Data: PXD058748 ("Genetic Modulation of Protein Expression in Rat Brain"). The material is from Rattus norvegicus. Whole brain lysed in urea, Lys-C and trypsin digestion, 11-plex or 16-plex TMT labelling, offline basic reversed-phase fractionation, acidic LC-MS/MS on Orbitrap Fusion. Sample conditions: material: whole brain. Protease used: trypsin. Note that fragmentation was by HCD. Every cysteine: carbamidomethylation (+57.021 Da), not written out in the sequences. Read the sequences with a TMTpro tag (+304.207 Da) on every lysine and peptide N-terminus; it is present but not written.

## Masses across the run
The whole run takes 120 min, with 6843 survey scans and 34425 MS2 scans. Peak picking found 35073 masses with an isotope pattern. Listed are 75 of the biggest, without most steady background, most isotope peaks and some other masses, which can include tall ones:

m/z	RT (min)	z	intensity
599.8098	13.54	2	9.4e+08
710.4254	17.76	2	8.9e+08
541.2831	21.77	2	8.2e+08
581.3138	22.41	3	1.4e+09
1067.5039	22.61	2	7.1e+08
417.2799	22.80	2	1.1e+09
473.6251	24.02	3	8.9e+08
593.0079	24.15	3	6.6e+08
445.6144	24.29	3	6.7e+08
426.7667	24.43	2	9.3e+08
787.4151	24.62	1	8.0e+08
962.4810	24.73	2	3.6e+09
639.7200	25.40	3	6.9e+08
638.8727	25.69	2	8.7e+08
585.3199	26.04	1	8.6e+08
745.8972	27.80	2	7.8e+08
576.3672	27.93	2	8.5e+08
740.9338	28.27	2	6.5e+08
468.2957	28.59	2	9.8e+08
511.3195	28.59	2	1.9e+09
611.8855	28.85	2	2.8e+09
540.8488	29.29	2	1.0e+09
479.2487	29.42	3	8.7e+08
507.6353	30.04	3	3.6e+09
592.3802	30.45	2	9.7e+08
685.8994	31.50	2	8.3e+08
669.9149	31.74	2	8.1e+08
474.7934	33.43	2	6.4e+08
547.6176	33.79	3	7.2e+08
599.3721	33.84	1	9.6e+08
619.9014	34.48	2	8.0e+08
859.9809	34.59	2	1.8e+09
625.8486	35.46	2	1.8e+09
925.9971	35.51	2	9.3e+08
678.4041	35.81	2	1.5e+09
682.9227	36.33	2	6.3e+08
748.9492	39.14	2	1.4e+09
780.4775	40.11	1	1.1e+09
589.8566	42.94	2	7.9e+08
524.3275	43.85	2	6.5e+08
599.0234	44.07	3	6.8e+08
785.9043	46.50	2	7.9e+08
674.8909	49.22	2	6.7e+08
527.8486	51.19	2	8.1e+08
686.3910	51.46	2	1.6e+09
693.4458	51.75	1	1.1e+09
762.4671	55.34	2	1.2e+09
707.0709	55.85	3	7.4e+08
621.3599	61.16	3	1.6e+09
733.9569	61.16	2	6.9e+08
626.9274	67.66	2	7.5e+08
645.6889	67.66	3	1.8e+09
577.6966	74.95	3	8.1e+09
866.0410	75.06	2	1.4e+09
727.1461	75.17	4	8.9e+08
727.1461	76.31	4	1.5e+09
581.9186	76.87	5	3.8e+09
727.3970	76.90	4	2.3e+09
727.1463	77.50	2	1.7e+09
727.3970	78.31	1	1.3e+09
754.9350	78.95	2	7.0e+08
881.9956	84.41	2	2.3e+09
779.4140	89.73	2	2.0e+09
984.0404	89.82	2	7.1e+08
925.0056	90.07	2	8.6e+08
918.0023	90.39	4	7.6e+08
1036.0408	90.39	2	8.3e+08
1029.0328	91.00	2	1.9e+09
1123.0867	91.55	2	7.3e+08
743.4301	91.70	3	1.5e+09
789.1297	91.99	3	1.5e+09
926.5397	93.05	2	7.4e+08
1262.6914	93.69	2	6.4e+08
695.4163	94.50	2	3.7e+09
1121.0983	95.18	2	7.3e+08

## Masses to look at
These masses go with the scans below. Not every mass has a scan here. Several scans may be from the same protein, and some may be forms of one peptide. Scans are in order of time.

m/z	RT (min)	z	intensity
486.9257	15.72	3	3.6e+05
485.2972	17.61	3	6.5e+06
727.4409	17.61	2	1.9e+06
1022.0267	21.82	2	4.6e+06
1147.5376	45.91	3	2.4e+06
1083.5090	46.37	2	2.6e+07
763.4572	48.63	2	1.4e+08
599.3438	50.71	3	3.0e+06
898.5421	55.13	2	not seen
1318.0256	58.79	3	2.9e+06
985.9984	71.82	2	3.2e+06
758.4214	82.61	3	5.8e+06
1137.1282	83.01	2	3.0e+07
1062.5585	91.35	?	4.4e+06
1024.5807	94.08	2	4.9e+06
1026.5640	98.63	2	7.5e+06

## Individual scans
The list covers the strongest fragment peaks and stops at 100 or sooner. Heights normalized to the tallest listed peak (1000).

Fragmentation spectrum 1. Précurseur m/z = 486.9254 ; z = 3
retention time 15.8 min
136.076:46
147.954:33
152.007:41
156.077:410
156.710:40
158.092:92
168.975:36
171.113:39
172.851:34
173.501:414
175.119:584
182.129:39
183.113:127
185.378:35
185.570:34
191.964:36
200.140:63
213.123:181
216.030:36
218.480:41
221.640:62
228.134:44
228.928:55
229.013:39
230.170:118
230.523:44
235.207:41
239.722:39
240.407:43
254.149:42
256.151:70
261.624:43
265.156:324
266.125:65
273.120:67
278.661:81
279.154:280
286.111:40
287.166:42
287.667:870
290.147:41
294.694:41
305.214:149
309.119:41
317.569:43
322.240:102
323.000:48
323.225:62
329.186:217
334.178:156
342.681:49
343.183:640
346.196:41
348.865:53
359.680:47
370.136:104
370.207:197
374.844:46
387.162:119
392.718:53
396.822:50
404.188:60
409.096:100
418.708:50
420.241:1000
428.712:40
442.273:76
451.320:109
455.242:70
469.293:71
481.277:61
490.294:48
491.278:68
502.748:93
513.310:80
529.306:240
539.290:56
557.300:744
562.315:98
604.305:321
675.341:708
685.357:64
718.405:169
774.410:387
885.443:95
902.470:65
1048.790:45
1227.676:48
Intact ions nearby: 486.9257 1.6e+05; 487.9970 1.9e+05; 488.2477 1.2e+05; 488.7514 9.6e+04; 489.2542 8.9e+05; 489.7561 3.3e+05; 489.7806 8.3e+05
Rank 1: DHQVASLNDR
Probability: 99%
Peaks accounted for:
175.119 → y1+
290.147 → y2+
404.188 → y3+
604.305 → y5+
675.341 → y6+
774.410 → y7+
902.470 → y8+
420.241 → b1+
557.300 → b2+
279.154 → b2++
685.357 → b3+
343.183 → b3++
392.718 → b4++
158.092 → y1-NH3+
273.120 → y2-NH3+
387.162 → y3-NH3+
885.443 → y8-NH3+
539.290 → b2-H2O+
334.178 → b3-H2O++
529.306 → a2+
171.113 → internal-VA
200.140 → internal-QV-CO
228.134 → internal-QV
266.125 → internal-HQ
305.214 → intact tag

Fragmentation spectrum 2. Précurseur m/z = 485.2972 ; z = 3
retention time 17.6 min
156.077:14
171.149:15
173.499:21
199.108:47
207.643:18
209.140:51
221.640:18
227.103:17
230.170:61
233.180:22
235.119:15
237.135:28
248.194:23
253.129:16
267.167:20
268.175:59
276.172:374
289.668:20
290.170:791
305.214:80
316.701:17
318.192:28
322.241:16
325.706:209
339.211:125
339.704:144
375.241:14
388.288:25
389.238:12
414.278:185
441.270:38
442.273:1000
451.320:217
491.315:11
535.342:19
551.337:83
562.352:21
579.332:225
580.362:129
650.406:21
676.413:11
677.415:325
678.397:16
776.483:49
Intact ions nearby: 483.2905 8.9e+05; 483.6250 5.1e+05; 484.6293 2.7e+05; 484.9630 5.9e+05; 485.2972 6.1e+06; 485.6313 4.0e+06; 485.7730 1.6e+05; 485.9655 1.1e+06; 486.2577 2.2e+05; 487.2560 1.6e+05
Rank 1: HHVVPEK
Probability: 99%
Peaks accounted for:
451.320 → y1+
580.362 → y2+
677.415 → y3+
339.211 → y3++
776.483 → y4+
442.273 → b1+
221.640 → b1++
579.332 → b2+
290.170 → b2++
678.397 → b3+
339.704 → b3++
389.238 → b4++
562.352 → y2-H2O+
414.278 → a1+
551.337 → a2+
650.406 → a3+
199.108 → internal-PE-CO
209.140 → internal-HV-CO
227.103 → internal-PE
237.135 → internal-HV
305.214 → intact tag

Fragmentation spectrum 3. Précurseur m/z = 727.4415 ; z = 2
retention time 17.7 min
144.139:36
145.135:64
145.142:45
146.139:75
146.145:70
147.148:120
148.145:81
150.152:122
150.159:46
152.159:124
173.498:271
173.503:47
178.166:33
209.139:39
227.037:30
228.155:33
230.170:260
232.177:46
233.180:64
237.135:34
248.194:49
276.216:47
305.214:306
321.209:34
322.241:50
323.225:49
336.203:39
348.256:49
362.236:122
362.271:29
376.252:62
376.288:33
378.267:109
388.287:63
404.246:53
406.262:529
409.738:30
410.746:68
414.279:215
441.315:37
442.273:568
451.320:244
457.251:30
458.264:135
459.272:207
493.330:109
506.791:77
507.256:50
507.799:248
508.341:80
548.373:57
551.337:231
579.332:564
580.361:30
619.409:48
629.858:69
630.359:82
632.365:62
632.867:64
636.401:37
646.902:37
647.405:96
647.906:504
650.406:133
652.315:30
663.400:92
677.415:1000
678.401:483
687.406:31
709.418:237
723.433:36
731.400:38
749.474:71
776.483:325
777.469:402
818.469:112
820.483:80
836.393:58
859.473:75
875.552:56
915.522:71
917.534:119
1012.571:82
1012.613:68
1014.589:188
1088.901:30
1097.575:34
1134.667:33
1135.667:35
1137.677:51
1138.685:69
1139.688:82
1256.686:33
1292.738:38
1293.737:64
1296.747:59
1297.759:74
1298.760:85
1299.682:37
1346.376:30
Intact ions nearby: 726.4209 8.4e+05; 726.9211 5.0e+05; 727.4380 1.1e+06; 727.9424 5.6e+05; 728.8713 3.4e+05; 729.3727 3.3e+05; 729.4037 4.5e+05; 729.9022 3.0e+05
The same neutral mass as scan 2, at another charge and at about the same time. The peaks in common include scan 2's b1+, b2+, b3+, y1+, y2+, y3+ and y4+.
Rank 1: HHVVPEK
Probability: 99%
Peaks accounted for:
451.320 → y1+
580.361 → y2+
677.415 → y3+
776.483 → y4+
875.552 → y5+
1012.613 → y6+
442.273 → b1+
579.332 → b2+
678.401 → b3+
777.469 → b4+
414.279 → a1+
551.337 → a2+
650.406 → a3+
749.474 → a4+
336.203 → internal-HVV
305.214 → intact tag

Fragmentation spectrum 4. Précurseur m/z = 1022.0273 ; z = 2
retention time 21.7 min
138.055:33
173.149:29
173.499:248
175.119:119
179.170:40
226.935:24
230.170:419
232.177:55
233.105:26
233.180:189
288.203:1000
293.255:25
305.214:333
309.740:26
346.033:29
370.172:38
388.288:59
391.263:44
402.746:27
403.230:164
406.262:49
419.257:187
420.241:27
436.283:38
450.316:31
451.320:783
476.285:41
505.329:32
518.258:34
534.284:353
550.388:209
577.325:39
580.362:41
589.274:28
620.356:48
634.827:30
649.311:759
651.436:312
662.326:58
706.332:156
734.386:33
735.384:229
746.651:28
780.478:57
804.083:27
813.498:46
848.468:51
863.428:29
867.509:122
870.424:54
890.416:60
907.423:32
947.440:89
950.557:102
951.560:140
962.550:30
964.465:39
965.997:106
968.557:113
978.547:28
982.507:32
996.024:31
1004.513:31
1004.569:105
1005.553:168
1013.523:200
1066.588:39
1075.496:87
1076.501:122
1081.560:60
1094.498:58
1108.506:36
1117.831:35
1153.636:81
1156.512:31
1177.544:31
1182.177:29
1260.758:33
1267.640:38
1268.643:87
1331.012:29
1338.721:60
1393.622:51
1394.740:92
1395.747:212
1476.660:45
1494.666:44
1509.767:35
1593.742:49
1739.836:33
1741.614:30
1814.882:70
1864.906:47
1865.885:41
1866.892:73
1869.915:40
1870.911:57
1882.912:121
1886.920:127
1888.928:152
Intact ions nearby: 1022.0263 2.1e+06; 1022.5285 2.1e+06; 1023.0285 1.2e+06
Rank 1: NDDGPSGQTSETVK
Probability: 99%
Peaks accounted for:
451.320 → y1+
550.388 → y2+
651.436 → y3+
780.478 → y4+
867.509 → y5+
968.557 → y6+
1153.636 → y8+
577.325 → y8++
1394.740 → y11+
1509.767 → y12+
419.257 → b1+
534.284 → b2+
649.311 → b3+
706.332 → b4+
890.416 → b6+
947.440 → b7+
1075.496 → b8+
391.263 → a1+
1013.523 → prec-NH3++
370.172 → internal-PSGQ
305.214 → intact tag

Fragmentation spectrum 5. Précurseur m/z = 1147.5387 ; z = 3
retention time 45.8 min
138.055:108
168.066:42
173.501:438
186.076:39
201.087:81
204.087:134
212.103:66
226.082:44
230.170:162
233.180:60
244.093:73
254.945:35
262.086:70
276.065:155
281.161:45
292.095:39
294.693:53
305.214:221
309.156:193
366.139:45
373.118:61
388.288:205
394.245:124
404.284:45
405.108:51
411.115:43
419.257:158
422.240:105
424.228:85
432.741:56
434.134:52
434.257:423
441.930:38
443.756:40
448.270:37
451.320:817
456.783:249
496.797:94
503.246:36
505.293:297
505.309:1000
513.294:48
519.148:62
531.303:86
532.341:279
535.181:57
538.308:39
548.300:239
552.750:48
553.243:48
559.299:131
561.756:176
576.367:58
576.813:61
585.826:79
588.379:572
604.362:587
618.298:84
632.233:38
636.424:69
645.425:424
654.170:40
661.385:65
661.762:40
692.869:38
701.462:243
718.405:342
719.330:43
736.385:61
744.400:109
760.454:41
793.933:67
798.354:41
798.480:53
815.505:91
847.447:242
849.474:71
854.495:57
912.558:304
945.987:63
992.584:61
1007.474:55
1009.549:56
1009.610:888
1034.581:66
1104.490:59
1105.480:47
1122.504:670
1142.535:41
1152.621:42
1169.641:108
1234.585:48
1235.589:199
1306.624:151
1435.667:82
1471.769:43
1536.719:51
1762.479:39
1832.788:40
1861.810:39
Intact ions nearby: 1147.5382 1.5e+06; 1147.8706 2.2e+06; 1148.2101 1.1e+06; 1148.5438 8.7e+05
Rank 1: EAVNECDIAETCTGDSSQCPPNLHK
Probability: 99%
Peaks accounted for:
451.320 → y1+
588.379 → y2+
294.693 → y2++
701.462 → y3+
815.505 → y4+
912.558 → y5+
456.783 → y5++
1009.610 → y6+
505.309 → y6++
1169.641 → y7+
692.869 → y9++
1471.769 → y10+
736.385 → y10++
434.257 → b1+
505.293 → b2+
604.362 → b3+
718.405 → b4+
847.447 → b5+
1007.474 → b6+
1122.504 → b7+
1235.589 → b8+
1306.624 → b9+
1435.667 → b10+
1536.719 → b11+
798.480 → y4-NH3+
448.270 → y5-NH3++
992.584 → y6-NH3+
496.797 → y6-NH3++
1152.621 → y7-NH3+
576.813 → y7-NH3++
1104.490 → b7-H2O+
1105.480 → b7-NH3+
576.367 → a3+
201.087 → internal-AE
212.103 → internal-PN
226.082 → internal-NE-H2O
244.093 → internal-NE
262.086 → internal-TC
276.065 → internal-CD
309.156 → internal-PPN
405.108 → internal-ECD
422.240 → internal-PPNL
434.134 → internal-CTGD
519.148 → internal-NECD
559.299 → internal-PPNLH
305.214 → intact tag

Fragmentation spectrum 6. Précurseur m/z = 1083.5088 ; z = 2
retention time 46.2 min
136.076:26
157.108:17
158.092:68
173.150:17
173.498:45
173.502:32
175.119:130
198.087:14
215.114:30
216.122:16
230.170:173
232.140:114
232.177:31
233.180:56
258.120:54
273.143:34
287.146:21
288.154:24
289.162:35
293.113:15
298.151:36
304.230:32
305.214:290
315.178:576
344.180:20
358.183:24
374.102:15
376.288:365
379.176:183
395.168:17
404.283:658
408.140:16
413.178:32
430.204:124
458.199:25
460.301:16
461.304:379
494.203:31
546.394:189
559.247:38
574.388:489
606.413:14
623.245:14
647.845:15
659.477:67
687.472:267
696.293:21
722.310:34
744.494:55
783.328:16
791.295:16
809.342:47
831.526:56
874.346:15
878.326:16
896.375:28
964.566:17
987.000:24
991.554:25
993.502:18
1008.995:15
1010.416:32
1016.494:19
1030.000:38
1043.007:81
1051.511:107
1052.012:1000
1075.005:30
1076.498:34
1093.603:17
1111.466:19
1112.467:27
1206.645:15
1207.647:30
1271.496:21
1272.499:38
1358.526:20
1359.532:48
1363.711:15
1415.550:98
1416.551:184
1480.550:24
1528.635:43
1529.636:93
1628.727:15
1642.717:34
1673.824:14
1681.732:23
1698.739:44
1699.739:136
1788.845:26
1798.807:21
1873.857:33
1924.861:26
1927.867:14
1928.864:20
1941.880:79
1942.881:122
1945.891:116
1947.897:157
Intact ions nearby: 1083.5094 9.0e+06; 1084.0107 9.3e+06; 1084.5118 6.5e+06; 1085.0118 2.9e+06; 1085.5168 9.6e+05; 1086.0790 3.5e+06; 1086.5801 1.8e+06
Rank 1: VGLIGSCTNSSYEDM[+15.9949]GR
Probability: 99%
Peaks accounted for:
175.119 → y1+
232.140 → y2+
379.176 → y3+
494.203 → y4+
623.245 → y5+
404.283 → b1+
461.304 → b2+
574.388 → b3+
687.472 → b4+
744.494 → b5+
831.526 → b6+
991.554 → b7+
1206.645 → b9+
157.108 → y1-H2O+
158.092 → y1-NH3+
215.114 → y2-NH3+
315.178 → y3-CH4SO+
430.204 → y4-CH4SO+
559.247 → y5-CH4SO+
722.310 → y6-CH4SO+
809.342 → y7-CH4SO+
896.375 → y8-CH4SO+
1010.416 → y9-CH4SO+
1111.466 → y10-CH4SO+
1271.496 → y11-CH4SO+
1358.526 → y12-CH4SO+
1415.550 → y13-CH4SO+
1528.635 → y14-CH4SO+
1698.739 → y16-CH4SO+
376.288 → a1+
546.394 → a3+
659.477 → a4+
1051.511 → prec-CH4SO++
1075.005 → prec-NH3++
408.140 → internal-YED
136.076 → immonium Y
305.214 → intact tag

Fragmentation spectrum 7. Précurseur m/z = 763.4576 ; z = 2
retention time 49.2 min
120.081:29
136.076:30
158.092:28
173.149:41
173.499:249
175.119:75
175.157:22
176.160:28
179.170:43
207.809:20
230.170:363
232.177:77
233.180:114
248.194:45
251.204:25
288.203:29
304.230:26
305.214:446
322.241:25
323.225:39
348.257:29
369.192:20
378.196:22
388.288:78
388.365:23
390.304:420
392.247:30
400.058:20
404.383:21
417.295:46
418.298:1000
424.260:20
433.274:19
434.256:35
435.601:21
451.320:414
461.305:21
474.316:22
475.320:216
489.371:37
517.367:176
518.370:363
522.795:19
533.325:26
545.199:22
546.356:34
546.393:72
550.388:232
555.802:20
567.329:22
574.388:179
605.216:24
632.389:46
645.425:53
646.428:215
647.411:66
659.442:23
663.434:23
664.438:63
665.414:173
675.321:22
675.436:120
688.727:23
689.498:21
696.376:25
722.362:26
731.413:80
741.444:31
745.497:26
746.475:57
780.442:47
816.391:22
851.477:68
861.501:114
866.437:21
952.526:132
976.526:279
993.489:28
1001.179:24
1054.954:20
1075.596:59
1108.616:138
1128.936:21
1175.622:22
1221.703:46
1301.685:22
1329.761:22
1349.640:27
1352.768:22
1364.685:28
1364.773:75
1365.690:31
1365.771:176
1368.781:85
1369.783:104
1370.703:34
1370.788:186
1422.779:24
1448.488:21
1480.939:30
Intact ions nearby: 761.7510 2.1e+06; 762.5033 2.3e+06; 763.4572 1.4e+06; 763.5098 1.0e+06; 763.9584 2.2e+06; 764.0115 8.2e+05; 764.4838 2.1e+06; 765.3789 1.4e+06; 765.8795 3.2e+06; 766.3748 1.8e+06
Rank 1: LGVTADDVK
Probability: 99%
Peaks accounted for:
451.320 → y1+
550.388 → y2+
665.414 → y3+
780.442 → y4+
851.477 → y5+
952.526 → y6+
1108.616 → y8+
418.298 → b1+
475.320 → b2+
574.388 → b3+
675.436 → b4+
746.475 → b5+
861.501 → b6+
976.526 → b7+
1075.596 → b8+
390.304 → a1+
546.393 → a3+
305.214 → intact tag

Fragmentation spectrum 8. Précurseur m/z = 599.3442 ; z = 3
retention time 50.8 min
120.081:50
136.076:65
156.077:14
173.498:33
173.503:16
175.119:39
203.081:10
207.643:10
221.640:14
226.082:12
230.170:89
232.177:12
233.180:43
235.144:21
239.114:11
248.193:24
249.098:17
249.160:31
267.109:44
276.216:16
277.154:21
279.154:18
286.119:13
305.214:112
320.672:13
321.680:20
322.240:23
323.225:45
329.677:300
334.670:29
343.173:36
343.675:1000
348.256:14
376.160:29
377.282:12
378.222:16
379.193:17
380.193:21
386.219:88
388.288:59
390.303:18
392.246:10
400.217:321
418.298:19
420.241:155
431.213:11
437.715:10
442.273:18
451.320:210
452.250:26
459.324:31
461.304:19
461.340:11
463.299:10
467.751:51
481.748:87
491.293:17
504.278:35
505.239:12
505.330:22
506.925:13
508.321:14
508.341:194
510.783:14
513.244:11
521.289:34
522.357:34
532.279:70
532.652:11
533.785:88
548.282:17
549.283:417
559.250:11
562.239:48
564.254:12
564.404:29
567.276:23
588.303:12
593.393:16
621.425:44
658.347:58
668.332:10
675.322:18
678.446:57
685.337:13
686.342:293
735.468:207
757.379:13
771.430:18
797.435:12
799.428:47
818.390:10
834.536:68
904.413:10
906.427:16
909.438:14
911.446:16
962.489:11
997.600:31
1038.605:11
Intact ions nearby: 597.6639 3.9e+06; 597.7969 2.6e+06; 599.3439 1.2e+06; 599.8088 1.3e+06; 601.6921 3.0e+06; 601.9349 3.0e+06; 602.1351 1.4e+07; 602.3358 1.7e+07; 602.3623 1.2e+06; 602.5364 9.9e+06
Rank 1: DEHLYVGGLGK
Probability: 99%
Peaks accounted for:
451.320 → y1+
508.341 → y2+
621.425 → y3+
678.446 → y4+
735.468 → y5+
834.536 → y6+
997.600 → y7+
420.241 → b1+
549.283 → b2+
686.342 → b3+
343.675 → b3++
799.428 → b4+
400.217 → b4++
962.489 → b5+
481.748 → b5++
588.303 → b8++
668.332 → b3-H2O+
334.670 → b3-H2O++
392.246 → a1+
521.289 → a2+
658.347 → a3+
771.430 → a4+
239.114 → internal-EH-CO
249.098 → internal-EH-H2O
249.160 → internal-LY-CO
267.109 → internal-EH
277.154 → internal-LY
380.193 → internal-EHL
136.076 → immonium Y
305.214 → intact tag

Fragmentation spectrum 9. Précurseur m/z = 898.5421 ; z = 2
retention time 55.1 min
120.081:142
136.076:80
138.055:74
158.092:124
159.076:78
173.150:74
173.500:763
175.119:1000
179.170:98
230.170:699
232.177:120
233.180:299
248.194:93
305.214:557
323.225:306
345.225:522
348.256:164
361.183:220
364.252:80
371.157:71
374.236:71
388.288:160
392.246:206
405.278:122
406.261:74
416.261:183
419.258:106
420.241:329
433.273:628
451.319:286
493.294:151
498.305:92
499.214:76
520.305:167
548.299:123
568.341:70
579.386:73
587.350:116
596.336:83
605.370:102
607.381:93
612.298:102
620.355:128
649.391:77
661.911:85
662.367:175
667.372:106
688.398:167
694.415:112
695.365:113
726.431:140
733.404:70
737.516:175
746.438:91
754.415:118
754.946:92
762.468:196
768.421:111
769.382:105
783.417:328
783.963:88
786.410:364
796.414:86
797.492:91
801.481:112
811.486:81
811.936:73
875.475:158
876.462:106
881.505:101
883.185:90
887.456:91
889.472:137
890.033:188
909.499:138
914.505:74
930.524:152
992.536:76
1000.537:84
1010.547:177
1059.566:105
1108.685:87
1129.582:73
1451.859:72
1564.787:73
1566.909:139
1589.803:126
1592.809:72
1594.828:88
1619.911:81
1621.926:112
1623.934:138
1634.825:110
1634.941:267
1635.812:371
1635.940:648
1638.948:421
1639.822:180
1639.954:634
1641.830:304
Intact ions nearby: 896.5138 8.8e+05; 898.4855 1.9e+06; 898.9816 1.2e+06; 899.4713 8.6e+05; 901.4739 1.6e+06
Rank 1: KEELTLEGIR
Probability: 99%
Peaks accounted for:
175.119 → y1+
345.225 → y3+
587.350 → y5+
688.398 → y6+
801.481 → y7+
930.524 → y8+
1059.566 → y9+
737.516 → b1+
1108.685 → b4+
605.370 → b5++
661.911 → b6++
1451.859 → b7+
726.431 → b7++
754.946 → b8++
811.486 → b9++
158.092 → y1-NH3+
746.438 → b8-NH3++
890.033 → prec-NH3++
305.214 → intact tag

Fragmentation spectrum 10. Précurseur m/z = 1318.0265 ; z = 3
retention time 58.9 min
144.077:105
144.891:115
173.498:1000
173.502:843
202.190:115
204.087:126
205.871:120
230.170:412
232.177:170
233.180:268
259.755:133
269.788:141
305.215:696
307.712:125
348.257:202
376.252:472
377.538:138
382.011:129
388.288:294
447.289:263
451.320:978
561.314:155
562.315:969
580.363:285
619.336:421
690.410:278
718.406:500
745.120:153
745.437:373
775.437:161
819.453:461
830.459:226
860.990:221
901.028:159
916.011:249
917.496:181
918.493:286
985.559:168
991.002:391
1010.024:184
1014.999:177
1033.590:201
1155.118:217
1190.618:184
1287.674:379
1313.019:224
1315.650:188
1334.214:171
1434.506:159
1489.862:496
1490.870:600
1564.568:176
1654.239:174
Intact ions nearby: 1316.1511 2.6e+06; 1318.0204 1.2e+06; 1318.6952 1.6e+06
Rank 1: AADGVTLTGINQTGDQSGQNKPSSVSSYEK
Probability: 90%
Peaks accounted for:
451.320 → y1+
580.363 → y2+
830.459 → y4+
917.496 → y5+
1190.618 → y8+
1287.674 → y9+
376.252 → b1+
447.289 → b2+
562.315 → b3+
619.336 → b4+
718.406 → b5+
819.453 → b6+
1033.590 → b8+
348.257 → a1+
690.410 → a5+
305.215 → intact tag

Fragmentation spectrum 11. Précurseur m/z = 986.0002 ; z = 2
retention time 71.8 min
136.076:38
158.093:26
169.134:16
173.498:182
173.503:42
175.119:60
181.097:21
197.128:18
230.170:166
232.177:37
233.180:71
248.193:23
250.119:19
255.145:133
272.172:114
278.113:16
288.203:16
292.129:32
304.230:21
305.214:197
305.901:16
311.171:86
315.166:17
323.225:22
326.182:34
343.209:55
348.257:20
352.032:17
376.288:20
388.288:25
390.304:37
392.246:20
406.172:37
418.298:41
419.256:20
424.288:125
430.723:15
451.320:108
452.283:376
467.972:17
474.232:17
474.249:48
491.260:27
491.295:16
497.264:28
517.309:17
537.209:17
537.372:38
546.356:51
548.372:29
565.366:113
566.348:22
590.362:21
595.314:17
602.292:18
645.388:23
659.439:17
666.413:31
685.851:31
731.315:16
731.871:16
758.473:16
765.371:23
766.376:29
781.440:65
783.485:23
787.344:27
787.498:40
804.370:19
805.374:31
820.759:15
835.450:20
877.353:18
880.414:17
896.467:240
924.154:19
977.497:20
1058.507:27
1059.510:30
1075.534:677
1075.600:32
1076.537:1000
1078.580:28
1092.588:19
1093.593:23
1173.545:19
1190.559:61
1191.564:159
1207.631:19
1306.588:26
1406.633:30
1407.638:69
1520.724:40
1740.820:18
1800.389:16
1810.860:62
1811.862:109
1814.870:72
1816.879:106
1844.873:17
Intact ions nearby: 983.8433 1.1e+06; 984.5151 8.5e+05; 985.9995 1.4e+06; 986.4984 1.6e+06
Rank 1: FITDDPVNYQMAPR
Probability: 99%
Peaks accounted for:
175.119 → y1+
272.172 → y2+
343.209 → y3+
474.249 → y4+
765.371 → y6+
1075.534 → y9+
1190.559 → y10+
1406.633 → y12+
452.283 → b1+
565.366 → b2+
666.413 → b3+
781.440 → b4+
896.467 → b5+
1092.588 → b7+
158.093 → y1-NH3+
255.145 → y2-NH3+
326.182 → y3-NH3+
1058.507 → y9-NH3+
1173.545 → y10-NH3+
424.288 → a1+
537.372 → a2+
311.171 → internal-PVN
406.172 → internal-NYQ
474.232 → internal-PVNY
537.209 → internal-NYQM
602.292 → internal-PVNYQ
136.076 → immonium Y
305.214 → intact tag
1059.510 → y9-NH3+ isotope
1093.593 → b7+ isotope

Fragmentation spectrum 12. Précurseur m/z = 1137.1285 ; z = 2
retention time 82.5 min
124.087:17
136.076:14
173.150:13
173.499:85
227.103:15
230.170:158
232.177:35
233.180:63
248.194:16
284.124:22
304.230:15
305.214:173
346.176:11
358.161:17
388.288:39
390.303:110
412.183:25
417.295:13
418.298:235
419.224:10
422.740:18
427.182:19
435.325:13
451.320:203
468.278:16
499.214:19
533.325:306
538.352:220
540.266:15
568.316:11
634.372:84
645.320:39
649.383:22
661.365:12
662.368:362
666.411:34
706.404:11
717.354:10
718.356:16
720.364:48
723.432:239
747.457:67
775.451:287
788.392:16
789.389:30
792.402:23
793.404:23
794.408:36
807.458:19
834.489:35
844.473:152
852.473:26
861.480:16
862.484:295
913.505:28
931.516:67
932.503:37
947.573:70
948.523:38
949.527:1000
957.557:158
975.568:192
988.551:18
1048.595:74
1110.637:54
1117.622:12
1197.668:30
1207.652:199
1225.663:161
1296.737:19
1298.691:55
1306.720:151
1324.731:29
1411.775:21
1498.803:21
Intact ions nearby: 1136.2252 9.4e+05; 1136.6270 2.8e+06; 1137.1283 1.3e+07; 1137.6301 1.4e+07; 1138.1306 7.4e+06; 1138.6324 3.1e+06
Rank 1: IDELSLYSVPEGQSK
Probability: 99%
Peaks accounted for:
451.320 → y1+
538.352 → y2+
666.411 → y3+
723.432 → y4+
852.473 → y5+
949.527 → y6+
1048.595 → y7+
568.316 → y8++
1298.691 → y9+
1411.775 → y10+
1498.803 → y11+
418.298 → b1+
533.325 → b2+
662.368 → b3+
775.451 → b4+
862.484 → b5+
975.568 → b6+
1225.663 → b8+
1324.731 → b9+
649.383 → y3-NH3+
931.516 → y6-H2O+
932.503 → y6-NH3+
1117.622 → y8-H2O+
844.473 → b5-H2O+
957.557 → b6-H2O+
1207.652 → b8-H2O+
1306.720 → b9-H2O+
390.303 → a1+
634.372 → a3+
747.457 → a4+
834.489 → a5+
947.573 → a6+
1197.668 → a8+
1296.737 → a9+
227.103 → internal-PE
284.124 → internal-PEG
358.161 → internal-DEL
412.183 → internal-PEGQ
499.214 → internal-PEGQS
136.076 → immonium Y
305.214 → intact tag

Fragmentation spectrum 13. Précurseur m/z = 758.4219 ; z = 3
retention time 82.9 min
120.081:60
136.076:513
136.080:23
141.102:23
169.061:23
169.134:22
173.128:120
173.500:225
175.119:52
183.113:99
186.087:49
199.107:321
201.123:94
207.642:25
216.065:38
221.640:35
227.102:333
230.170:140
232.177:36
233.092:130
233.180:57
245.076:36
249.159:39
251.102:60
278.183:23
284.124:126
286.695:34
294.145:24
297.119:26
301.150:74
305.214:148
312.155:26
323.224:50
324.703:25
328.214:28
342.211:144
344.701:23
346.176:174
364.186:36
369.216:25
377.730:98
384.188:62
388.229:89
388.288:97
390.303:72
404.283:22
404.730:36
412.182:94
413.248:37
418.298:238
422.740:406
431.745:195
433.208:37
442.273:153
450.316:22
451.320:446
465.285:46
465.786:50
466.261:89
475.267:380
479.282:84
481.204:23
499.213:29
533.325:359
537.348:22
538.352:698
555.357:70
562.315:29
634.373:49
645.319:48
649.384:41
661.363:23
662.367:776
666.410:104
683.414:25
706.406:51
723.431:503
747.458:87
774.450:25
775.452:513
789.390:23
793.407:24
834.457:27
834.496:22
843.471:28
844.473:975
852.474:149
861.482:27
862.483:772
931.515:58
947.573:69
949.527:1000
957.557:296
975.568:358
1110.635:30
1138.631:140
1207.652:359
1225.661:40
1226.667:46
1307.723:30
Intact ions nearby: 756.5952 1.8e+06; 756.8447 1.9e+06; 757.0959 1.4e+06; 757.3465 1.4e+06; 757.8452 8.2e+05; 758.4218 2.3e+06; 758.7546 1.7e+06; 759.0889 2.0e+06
The same neutral mass as scan 12, at another charge and at about the same time. Recurring here: that scan's b6+, b8+, y1+, y2+, y3+, y4+, y5+ and y6+.
Rank 1: IDELSLYSVPEGQSK
Probability: 99%
Peaks accounted for:
451.320 → y1+
538.352 → y2+
666.410 → y3+
723.431 → y4+
852.474 → y5+
949.527 → y6+
475.267 → y6++
418.298 → b1+
533.325 → b2+
662.367 → b3+
775.452 → b4+
862.483 → b5+
975.568 → b6+
1138.631 → b7+
1225.661 → b8+
649.384 → y3-NH3+
324.703 → y3-H2O++
706.406 → y4-NH3+
834.457 → y5-H2O+
931.515 → y6-H2O+
466.261 → y6-H2O++
844.473 → b5-H2O+
957.557 → b6-H2O+
1207.652 → b8-H2O+
390.303 → a1+
634.373 → a3+
747.458 → a4+
947.573 → a6+
1110.635 → a7+
173.128 → internal-LS-CO
183.113 → internal-LS-H2O
186.087 → internal-GQ
199.107 → internal-PE-CO
201.123 → internal-LS
227.102 → internal-PE
233.092 → internal-YS-H2O
245.076 → internal-DE
251.102 → internal-YS
284.124 → internal-PEG
346.176 → internal-SLY-H2O
364.186 → internal-SLY
412.182 → internal-PEGQ
499.213 → internal-PEGQS
136.076 → immonium Y
305.214 → intact tag
1226.667 → b8+ isotope

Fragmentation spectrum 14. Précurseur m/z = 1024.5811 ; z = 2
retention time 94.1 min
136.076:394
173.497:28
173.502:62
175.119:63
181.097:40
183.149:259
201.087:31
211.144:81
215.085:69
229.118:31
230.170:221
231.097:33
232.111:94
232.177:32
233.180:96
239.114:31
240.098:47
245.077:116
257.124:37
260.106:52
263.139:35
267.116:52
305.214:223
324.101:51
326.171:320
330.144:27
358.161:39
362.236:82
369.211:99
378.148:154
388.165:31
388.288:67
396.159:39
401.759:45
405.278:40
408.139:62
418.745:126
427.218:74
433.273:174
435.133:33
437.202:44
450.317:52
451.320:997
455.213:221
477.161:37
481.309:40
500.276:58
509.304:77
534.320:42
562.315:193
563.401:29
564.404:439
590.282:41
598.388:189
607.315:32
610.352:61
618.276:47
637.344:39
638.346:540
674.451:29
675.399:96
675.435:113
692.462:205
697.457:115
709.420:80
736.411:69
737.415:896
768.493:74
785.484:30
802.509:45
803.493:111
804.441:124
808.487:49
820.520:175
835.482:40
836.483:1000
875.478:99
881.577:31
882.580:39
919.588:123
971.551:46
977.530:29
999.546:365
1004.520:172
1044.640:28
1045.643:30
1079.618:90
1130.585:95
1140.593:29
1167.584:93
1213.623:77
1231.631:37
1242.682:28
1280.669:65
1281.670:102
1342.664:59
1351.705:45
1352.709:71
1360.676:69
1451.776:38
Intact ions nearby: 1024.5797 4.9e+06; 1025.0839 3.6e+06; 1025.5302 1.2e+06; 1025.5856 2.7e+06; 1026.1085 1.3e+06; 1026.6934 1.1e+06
Rank 1: QELEAEYLAVFK
Probability: 99%
Peaks accounted for:
451.320 → y1+
598.388 → y2+
697.457 → y3+
768.493 → y4+
881.577 → y5+
1044.640 → y6+
433.273 → b1+
562.315 → b2+
675.399 → b3+
804.441 → b4+
875.478 → b5+
1004.520 → b6+
1167.584 → b7+
1280.669 → b8+
1351.705 → b9+
405.278 → a1+
534.320 → a2+
136.076 → immonium Y
305.214 → intact tag
1045.643 → y6+ isotope
1281.670 → b8+ isotope
1352.709 → b9+ isotope

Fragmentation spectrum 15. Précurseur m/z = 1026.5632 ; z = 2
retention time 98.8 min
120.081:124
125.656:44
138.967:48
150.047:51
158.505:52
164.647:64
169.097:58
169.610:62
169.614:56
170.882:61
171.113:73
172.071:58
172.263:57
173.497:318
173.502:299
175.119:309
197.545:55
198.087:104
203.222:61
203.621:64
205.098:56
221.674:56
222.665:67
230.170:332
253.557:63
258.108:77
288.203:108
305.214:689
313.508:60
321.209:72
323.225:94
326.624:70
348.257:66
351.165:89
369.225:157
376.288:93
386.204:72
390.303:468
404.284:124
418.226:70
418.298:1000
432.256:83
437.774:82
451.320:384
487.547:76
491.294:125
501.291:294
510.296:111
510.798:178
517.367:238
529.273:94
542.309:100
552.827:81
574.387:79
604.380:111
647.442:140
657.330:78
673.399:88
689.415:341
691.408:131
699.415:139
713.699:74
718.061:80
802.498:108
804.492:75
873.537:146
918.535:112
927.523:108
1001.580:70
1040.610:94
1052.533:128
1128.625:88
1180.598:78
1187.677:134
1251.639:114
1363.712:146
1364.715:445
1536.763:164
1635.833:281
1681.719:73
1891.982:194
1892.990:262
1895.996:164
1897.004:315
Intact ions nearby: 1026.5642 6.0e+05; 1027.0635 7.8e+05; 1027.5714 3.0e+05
Rank 1: IVGDLAQFMVQNGLSR
Probability: 99%
Peaks accounted for:
175.119 → y1+
432.256 → y4+
1363.712 → y12+
418.298 → b1+
517.367 → b2+
574.387 → b3+
689.415 → b4+
802.498 → b5+
873.537 → b6+
529.273 → y5-NH3+
657.330 → y6-NH3+
390.303 → a1+
120.081 → immonium F
305.214 → intact tag

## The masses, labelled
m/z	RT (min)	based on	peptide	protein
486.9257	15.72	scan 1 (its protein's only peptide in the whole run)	DHQVASLNDR	Mid2 (rests on one peptide)
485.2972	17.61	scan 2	HHVVPEK	Plxnb1
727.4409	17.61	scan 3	HHVVPEK	Plxnb1
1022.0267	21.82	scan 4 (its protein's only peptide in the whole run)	NDDGPSGQTSETVK	Sltm (rests on one peptide)
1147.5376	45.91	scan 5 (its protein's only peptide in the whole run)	EAVNECDIAETCTGDSSQCPPNLHK	Adam11 (rests on one peptide)
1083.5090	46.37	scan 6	VGLIGSCTNSSYEDM[+15.9949]GR	Aco2
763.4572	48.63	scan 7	LGVTADDVK	Mdh1
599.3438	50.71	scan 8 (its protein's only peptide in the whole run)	DEHLYVGGLGK	Cant1 (rests on one peptide)
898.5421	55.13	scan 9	KEELTLEGIR	Eif4a1
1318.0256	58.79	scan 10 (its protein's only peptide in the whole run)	AADGVTLTGINQTGDQSGQNKPSSVSSYEK	a variant or close relative of Pacsin2 (rests on one peptide)
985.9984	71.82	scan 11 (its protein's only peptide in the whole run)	FITDDPVNYQMAPR	Slco1c1 (rests on one peptide)
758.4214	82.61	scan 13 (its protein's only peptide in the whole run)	IDELSLYSVPEGQSK	Apoo (rests on one peptide)
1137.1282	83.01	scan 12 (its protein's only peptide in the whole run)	IDELSLYSVPEGQSK	Apoo (rests on one peptide)
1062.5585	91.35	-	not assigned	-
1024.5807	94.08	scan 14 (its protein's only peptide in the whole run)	QELEAEYLAVFK	Snx5 (rests on one peptide)
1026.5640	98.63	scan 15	IVGDLAQFMVQNGLSR	Pc